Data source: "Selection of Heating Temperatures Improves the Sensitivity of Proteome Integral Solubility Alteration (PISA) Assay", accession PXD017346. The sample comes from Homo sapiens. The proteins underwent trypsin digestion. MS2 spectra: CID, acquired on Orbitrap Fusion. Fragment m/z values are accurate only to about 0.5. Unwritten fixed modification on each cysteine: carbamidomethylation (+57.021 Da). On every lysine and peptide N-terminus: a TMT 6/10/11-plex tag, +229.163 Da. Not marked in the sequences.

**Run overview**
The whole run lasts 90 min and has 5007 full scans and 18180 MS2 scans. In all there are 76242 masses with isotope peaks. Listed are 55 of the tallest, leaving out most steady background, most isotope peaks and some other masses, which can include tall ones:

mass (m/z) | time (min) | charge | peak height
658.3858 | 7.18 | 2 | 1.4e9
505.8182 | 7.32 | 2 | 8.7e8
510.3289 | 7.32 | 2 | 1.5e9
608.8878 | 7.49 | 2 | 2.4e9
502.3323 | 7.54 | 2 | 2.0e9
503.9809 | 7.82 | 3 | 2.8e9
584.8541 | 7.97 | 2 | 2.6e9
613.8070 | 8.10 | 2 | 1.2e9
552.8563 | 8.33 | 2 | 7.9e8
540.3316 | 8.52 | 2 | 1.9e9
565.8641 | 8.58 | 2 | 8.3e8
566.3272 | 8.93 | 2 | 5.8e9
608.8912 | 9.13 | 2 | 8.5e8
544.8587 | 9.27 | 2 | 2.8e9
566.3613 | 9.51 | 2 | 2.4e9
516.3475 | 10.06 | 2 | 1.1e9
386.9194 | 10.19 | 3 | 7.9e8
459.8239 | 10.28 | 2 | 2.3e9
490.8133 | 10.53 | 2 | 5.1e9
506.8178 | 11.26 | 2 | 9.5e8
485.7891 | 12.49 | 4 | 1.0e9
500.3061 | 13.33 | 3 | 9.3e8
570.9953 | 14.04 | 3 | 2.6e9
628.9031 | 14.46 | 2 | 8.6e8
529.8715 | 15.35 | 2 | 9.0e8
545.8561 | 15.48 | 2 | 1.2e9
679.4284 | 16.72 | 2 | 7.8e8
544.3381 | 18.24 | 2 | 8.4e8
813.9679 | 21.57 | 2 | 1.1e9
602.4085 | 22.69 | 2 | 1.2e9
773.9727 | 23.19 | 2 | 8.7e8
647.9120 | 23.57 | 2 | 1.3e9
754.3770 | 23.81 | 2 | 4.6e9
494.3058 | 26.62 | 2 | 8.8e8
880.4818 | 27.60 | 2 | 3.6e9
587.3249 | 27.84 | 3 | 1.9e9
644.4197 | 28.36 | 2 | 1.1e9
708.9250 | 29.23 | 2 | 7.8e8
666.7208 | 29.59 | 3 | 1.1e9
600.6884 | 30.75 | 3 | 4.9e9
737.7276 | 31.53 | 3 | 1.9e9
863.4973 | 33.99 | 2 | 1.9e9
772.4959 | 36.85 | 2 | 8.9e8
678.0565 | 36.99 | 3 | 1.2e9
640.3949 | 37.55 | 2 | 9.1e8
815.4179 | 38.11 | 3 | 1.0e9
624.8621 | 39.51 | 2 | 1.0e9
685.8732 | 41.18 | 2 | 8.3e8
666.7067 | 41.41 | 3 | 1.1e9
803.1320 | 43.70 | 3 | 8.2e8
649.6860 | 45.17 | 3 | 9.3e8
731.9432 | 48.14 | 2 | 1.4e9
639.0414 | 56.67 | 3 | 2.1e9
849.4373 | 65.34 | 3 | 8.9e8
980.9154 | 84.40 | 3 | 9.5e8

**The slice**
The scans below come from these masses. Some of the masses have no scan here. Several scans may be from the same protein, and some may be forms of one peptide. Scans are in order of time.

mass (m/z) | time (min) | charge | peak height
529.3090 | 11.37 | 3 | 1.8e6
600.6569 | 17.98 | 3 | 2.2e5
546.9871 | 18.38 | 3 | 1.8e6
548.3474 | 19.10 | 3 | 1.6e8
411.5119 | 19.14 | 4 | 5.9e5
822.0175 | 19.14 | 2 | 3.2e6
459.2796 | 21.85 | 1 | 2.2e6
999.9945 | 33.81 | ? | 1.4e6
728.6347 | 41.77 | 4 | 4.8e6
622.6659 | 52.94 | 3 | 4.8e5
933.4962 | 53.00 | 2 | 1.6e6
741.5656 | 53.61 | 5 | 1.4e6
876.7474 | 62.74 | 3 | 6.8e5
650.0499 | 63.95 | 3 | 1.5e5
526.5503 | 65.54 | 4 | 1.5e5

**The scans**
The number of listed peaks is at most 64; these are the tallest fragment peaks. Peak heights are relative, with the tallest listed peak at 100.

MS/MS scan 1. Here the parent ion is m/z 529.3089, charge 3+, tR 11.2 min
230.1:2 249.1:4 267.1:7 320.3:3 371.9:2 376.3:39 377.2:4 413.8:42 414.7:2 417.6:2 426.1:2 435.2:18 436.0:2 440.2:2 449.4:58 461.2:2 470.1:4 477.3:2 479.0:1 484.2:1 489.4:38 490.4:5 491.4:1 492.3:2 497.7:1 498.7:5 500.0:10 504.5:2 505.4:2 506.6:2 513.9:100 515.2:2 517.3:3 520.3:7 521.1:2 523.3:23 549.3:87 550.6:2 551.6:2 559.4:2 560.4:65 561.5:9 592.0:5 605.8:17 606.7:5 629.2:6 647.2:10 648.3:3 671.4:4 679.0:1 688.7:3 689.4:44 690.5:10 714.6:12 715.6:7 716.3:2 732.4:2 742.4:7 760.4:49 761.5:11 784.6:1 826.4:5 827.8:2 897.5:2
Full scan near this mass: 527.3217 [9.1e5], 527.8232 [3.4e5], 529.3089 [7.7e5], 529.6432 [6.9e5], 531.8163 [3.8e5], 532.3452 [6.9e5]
Peptide call: LSAAGMHEALK (0.99)
Source protein: 5-hydroxytryptamine receptor 7 (HTR7, P34969)
Fragment assignments: 376.3 = y1, 377.2 = y1+i, 413.8 = y5²⁺, 449.4 = b7²⁺, 489.4 = y2, 490.4 = y2+i, 513.9 = b8²⁺, 523.3 = prec-H2O³⁺, 549.3 = b9²⁺, 560.4 = y3, 561.5 = y3+i, 605.8 = b10²⁺, 629.2 = b5, 671.4 = y4-H2O, 689.4 = y4, 690.5 = y4+i, 742.4 = b6-H2O, 760.4 = b6, 761.5 = b6+i, 826.4 = y5, 897.5 = b7

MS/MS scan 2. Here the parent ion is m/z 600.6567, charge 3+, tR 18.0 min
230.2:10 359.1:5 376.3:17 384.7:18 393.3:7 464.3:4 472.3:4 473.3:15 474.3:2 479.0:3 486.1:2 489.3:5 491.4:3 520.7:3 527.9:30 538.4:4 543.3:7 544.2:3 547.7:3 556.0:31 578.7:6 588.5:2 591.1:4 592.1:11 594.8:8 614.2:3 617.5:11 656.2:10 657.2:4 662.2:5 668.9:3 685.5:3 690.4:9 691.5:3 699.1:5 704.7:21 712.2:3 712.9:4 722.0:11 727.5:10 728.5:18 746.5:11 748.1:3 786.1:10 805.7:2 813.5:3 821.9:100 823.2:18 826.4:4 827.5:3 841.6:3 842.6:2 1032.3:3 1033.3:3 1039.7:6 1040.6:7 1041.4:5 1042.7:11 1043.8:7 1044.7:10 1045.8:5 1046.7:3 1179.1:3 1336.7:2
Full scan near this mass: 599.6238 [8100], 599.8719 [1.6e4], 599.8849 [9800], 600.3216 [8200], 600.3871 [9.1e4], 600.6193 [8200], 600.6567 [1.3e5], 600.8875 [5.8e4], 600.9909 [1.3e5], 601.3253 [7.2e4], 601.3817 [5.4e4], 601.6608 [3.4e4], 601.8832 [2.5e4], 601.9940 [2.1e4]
Peptide call: YAPENLDEQIK with a sodium ion in place of a proton (+21.982 Da); the site is not settled (0.90)
Source protein: Complex I assembly factor ACAD9, mitochondrial (ACAD9, Q9H845)
Fragment assignments: 376.3 = y1, 393.3 = b1, 464.3 = b2, 489.3 = y2, 527.9 = b7²⁺, 543.3 = b3-H2O, 544.2 = b3-H2O+i, 556.0 = y7²⁺, 592.1 = b8²⁺, 594.8 = prec-H2O³⁺, 617.5 = y3, 656.2 = b9²⁺, 668.9 = y9²⁺, 690.4 = b4, 691.5 = b4+i, 704.7 = y10²⁺, 712.9 = b10²⁺, 728.5 = y4-H2O, 746.5 = y4, 1336.7 = y9

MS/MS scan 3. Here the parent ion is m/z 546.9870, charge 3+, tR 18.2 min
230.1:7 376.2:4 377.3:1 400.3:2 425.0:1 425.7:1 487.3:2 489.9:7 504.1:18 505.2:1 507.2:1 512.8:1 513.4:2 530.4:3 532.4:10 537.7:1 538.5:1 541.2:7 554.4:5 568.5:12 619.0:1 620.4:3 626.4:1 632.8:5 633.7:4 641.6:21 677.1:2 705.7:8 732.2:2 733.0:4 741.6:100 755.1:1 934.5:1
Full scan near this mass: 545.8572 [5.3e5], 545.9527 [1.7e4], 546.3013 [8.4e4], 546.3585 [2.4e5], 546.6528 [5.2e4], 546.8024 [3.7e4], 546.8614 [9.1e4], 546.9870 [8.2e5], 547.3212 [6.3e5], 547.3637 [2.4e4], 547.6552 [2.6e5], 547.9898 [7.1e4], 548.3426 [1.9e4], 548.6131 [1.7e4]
Peptide call: GIILAGTEEQK + a sodium ion in place of a proton (+21.982 Da) (site open) (0.90)
Source protein: Complex I assembly factor ACAD9, mitochondrial (ACAD9, Q9H845)
Fragment assignments: 376.2 = y1, 377.3 = y1+i, 487.3 = y2-NH3, 504.1 = b8²⁺ or y2, 541.2 = prec-H2O³⁺, 568.5 = b9²⁺, 620.4 = y9²⁺, 677.1 = y10²⁺

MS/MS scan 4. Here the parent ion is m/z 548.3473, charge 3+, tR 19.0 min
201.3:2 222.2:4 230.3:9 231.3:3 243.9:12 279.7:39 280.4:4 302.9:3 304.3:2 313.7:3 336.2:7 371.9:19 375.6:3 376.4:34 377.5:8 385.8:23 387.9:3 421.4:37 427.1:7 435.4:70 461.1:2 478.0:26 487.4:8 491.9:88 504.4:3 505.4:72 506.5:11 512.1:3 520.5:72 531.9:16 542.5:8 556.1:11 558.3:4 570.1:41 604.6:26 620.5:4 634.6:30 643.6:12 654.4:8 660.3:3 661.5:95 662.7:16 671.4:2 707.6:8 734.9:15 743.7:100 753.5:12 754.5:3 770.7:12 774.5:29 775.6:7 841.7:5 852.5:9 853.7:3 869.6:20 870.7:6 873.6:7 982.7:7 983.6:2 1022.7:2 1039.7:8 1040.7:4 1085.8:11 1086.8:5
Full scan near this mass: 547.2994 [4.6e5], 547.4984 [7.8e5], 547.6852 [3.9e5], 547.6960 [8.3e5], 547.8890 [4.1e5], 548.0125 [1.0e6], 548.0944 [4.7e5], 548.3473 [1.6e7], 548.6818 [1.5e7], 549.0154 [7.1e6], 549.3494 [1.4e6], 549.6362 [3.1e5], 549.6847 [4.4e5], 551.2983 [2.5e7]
Peptide call: GRDIVVLGVEK (0.99)
Source protein: Proteasome subunit alpha type-7 (PSMA7, O14818)
Fragment assignments: 222.2 = b2²⁺, 279.7 = b3²⁺, 302.9 = y3²⁺, 336.2 = b4²⁺, 376.4 = y1, 377.5 = y1+i, 385.8 = b5²⁺, 387.9 = y5²⁺, 435.4 = b6²⁺, 478.0 = y7-H2O²⁺, 491.9 = b7²⁺, 505.4 = y2, 506.5 = y2+i, 520.5 = b8²⁺, 542.5 = prec-H2O³⁺, 558.3 = b3, 570.1 = b9²⁺, 604.6 = y3, 634.6 = b10²⁺, 654.4 = b4-NH3, 661.5 = y4, 671.4 = b4, 774.5 = y5, 775.6 = y5+i, 869.6 = b6, 870.7 = b6+i, 873.6 = y6, 982.7 = b7, 983.6 = b7+i, 1022.7 = b8-NH3, 1039.7 = b8, 1040.7 = b8+i, 1085.8 = y8, 1086.8 = y8+i

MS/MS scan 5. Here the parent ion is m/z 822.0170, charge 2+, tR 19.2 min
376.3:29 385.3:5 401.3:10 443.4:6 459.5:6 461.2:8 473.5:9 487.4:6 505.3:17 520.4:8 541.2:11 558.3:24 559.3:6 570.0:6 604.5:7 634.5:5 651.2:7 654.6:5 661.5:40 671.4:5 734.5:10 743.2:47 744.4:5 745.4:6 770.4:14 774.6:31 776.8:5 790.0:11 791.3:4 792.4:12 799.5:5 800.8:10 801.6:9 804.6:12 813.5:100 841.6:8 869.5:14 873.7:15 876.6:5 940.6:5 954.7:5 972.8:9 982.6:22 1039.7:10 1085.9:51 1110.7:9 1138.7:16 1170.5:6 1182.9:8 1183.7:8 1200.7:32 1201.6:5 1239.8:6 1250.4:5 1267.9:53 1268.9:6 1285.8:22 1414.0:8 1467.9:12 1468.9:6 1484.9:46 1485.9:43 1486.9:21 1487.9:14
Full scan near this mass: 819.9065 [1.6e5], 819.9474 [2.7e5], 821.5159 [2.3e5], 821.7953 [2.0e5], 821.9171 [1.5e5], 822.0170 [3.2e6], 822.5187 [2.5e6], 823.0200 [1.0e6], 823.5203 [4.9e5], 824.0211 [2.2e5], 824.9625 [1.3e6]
The same neutral mass as scan 4, at another charge and at about the same time. Shared peaks include scan 4's b8, y1, y2, y3, y4, y5, y6 and y8.
Peptide call: GRDIVVLGVEK (0.99)
Source protein: Proteasome subunit alpha type-7 (PSMA7, O14818)
Fragment assignments: 376.3 = y1, 443.4 = b2, 487.4 = y2-H2O, 505.3 = y2, 541.2 = b3-NH3, 558.3 = b3, 559.3 = b3+i, 604.5 = y3, 654.6 = b4-NH3, 661.5 = y4, 671.4 = b4, 770.4 = b5, 774.6 = y5, 813.5 = prec-H2O²⁺, 841.6 = a6, 869.5 = b6, 873.7 = y6, 972.8 = y7, 982.6 = b7, 1039.7 = b8, 1085.9 = y8, 1110.7 = a9, 1138.7 = b9, 1182.9 = y9-H2O, 1200.7 = y9, 1201.6 = y9+i, 1239.8 = a10, 1267.9 = b10, 1268.9 = b10+i

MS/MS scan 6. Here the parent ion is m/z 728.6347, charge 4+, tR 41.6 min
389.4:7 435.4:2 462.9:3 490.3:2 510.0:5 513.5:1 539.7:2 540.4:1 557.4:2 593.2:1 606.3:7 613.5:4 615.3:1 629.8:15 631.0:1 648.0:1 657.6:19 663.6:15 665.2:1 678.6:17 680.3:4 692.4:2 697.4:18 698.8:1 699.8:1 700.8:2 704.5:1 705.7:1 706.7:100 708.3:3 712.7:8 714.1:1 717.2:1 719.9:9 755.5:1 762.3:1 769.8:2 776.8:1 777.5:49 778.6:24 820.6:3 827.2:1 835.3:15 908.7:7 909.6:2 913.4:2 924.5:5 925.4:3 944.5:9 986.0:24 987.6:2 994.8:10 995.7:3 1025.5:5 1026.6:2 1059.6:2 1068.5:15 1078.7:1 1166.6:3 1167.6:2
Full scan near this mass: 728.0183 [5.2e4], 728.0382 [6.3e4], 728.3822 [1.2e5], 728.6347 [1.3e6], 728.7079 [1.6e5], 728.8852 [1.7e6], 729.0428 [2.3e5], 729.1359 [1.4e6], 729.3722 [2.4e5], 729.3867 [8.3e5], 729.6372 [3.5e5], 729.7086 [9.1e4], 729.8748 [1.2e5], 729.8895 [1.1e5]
Peptide call: ETVSQRPGATVPTDFATFPSSAFLR (0.90)
Source protein: Dynactin subunit 1 (DCTN1, Q14203)
Fragment assignments: 389.4 = y7²⁺, 462.9 = y8²⁺, 678.6 = b11²⁺, 777.5 = y7, 778.6 = y7+i, 835.3 = b14²⁺, 908.7 = b15²⁺, 913.4 = b6-NH3, 924.5 = y8, 925.4 = y8+i, 986.0 = b17-NH3²⁺ or b17-H2O²⁺, 994.8 = b17²⁺, 1025.5 = y9, 1026.6 = y9+i, 1068.5 = b18²⁺

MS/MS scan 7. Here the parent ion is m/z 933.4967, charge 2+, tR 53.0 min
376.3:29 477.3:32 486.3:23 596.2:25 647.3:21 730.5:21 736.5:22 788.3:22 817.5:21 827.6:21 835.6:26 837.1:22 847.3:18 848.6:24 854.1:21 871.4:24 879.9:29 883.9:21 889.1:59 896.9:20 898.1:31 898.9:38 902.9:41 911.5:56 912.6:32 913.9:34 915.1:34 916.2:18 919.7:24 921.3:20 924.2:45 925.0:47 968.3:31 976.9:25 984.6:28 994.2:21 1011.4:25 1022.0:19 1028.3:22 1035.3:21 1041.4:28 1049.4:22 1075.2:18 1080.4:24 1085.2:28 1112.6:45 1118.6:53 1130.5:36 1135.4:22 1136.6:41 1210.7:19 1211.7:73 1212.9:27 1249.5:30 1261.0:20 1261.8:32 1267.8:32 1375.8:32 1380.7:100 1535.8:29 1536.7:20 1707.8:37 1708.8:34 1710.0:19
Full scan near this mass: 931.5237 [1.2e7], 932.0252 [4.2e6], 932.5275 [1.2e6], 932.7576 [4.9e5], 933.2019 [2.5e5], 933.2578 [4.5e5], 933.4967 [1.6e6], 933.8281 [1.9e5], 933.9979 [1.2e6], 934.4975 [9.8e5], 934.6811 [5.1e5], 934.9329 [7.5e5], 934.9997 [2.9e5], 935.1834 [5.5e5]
Peptide call: TCNMTVLSMLPTLR (0.99)
Source protein: Peroxisomal biogenesis factor 3 (PEX3, P56589)
Fragment assignments: 486.3 = y4, 730.5 = y6, 736.5 = b4, 817.5 = y7, 925.0 = prec-H2O²⁺, 1049.4 = b7, 1118.6 = b8-H2O, 1130.5 = y10, 1136.6 = b8, 1261.8 = y11, 1267.8 = b9, 1375.8 = y12, 1380.7 = b10, 1535.8 = y13, 1536.7 = y13+i

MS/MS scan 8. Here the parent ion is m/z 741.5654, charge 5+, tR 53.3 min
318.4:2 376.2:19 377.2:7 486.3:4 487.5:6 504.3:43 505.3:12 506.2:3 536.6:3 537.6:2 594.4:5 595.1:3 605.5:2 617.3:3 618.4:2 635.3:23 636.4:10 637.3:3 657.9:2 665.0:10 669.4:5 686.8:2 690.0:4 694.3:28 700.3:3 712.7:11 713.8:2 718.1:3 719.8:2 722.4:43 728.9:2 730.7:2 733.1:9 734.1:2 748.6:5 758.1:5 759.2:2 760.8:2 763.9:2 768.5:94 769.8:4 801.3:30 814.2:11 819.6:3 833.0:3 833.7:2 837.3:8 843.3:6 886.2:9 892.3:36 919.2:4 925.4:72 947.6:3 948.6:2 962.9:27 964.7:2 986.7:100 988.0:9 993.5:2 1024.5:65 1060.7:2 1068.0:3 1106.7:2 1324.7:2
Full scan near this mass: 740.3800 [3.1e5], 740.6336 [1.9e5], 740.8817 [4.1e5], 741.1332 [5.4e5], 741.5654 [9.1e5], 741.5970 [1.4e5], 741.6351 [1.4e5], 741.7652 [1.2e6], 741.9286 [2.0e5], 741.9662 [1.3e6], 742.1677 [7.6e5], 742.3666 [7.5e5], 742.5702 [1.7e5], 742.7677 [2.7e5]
Peptide call: IRLDETDDPDDYGDRESGCSFVLALMQK (0.99)
Source protein: Calpain-1 catalytic subunit (CAPN1, P07384)
Fragment assignments: 318.4 = y3²⁺, 376.2 = y1, 377.2 = y1+i, 486.3 = y2-H2O, 504.3 = y2, 505.3 = y2+i, 617.3 = y3-H2O, 635.3 = y3, 636.4 = y3+i, 700.3 = b10²⁺, 712.7 = b16³⁺, 748.6 = y4, 758.1 = b11²⁺, 819.6 = y5, 925.4 = b14²⁺, 1068.0 = b16²⁺

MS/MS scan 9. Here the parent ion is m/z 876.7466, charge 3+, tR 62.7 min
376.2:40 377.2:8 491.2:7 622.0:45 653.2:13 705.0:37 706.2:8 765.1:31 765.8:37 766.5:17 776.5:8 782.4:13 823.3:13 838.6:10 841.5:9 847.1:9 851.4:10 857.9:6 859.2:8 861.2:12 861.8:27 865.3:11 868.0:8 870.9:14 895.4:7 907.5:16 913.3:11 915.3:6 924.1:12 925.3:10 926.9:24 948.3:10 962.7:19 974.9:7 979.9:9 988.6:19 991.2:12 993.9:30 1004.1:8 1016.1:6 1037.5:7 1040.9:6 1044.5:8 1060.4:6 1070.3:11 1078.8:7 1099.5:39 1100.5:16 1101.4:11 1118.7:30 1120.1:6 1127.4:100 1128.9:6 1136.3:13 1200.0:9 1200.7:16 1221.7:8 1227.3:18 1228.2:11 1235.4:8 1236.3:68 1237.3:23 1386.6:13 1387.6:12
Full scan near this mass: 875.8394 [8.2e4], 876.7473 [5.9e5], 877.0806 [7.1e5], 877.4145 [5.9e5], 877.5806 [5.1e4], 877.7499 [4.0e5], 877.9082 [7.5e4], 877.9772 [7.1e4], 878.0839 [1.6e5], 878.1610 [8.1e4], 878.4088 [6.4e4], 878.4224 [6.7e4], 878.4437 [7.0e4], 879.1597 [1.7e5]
Peptide call: YMEEMADTADAIEMATLDK with a sodium ion in place of a proton (+21.982 Da) (unlocalised) (0.90)
Source protein: Dynactin subunit 1 (DCTN1, Q14203)
Fragment assignments: 376.2 = y1, 377.2 = y1+i, 491.2 = y2, 622.0 = y9²⁺, 653.2 = b3, 765.8 = y12²⁺, 776.5 = y5, 782.4 = b4, 823.3 = y13²⁺, 861.8 = b13²⁺, 870.9 = prec-H2O³⁺, 895.4 = b5-H2O, 907.5 = y6, 913.3 = b5, 924.1 = y15²⁺, 926.9 = b14²⁺, 962.7 = b15²⁺, 988.6 = y16²⁺, 1004.1 = b16-H2O²⁺, 1060.4 = b17-H2O²⁺, 1099.5 = b7, 1100.5 = b7+i, 1118.7 = y18²⁺, 1127.4 = b18²⁺, 1200.7 = b8, 1386.6 = b10, 1387.6 = b10+i

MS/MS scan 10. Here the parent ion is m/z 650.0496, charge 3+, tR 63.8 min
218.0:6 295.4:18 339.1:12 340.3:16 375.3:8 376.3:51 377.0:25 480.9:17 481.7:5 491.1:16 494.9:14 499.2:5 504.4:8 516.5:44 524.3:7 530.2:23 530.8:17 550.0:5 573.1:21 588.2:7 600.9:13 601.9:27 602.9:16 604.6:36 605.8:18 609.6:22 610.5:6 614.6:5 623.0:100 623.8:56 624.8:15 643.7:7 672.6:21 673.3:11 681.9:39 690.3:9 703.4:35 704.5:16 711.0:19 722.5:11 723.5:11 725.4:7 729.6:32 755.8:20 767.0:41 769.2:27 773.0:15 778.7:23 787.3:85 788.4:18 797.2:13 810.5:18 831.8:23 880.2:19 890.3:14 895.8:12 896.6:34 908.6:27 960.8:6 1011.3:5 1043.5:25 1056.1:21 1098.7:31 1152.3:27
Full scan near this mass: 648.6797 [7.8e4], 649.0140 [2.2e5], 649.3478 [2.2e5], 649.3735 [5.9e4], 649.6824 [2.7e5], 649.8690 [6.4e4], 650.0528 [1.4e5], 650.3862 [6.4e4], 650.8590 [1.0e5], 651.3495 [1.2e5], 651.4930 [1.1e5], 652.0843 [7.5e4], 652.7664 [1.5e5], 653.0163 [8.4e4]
Peptide call: unidentified

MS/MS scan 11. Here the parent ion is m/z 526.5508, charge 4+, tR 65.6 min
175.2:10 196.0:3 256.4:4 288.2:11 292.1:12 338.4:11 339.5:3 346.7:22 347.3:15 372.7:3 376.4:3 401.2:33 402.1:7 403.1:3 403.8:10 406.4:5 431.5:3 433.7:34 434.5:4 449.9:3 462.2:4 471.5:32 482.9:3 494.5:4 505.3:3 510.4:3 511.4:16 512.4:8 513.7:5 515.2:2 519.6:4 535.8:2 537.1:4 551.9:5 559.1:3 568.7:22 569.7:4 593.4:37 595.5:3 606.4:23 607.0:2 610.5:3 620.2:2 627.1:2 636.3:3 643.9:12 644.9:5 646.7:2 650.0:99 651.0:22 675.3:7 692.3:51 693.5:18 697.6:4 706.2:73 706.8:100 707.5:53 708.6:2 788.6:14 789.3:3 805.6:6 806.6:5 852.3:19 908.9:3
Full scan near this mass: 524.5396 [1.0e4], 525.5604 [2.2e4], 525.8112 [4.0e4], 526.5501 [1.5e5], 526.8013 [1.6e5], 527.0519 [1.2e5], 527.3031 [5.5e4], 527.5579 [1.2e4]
Peptide call: LTDDHVQFLIYQILR (0.99)
Source protein: Mitogen-activated protein kinase 14 (MAPK14, Q16539)
Fragment assignments: 175.2 = y1, 288.2 = y2, 346.7 = y5²⁺, 401.2 = y3, 402.1 = y3+i, 593.4 = b8²⁺, 650.0 = b9²⁺, 692.3 = y5, 693.5 = y5+i, 706.8 = b10²⁺, 805.6 = y6, 852.3 = b12²⁺

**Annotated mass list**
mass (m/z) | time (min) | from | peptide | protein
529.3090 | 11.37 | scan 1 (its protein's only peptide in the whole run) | LSAAGMHEALK | HTR7 (rests on one peptide)
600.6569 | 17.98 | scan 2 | YAPENLDEQIK plus a sodium ion in place of a proton (+21.982 Da), site not determined | ACAD9
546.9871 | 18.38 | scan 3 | GIILAGTEEQK with a sodium ion in place of a proton (+21.982 Da) (unlocalised) | ACAD9
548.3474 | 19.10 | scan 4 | GRDIVVLGVEK | PSMA7
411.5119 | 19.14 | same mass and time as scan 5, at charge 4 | GRDIVVLGVEK | PSMA7
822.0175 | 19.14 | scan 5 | GRDIVVLGVEK | PSMA7
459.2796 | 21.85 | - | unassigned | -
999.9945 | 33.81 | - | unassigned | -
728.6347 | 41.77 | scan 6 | ETVSQRPGATVPTDFATFPSSAFLR | DCTN1
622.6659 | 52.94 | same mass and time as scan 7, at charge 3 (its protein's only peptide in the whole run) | TCNMTVLSMLPTLR | PEX3 (rests on one peptide)
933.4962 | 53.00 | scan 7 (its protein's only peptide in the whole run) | TCNMTVLSMLPTLR | PEX3 (rests on one peptide)
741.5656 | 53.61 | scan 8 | IRLDETDDPDDYGDRESGCSFVLALMQK | CAPN1
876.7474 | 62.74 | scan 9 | YMEEMADTADAIEMATLDK plus a sodium ion in place of a proton (+21.982 Da), site not determined | DCTN1
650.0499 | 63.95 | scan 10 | unassigned | -
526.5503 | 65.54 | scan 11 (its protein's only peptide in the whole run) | LTDDHVQFLIYQILR | MAPK14 (rests on one peptide)

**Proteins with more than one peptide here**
- Scans 2 and 3: 2 peptides of Complex I assembly factor ACAD9, mitochondrial (ACAD9, Q9H845). These scans cover residues 152-162 and 589-599 of its 621 residues.
- Scans 6 and 9: 2 peptides of Dynactin subunit 1 (DCTN1, Q14203). These scans cover residues 293-311 and 1209-1233 of its 1278 residues.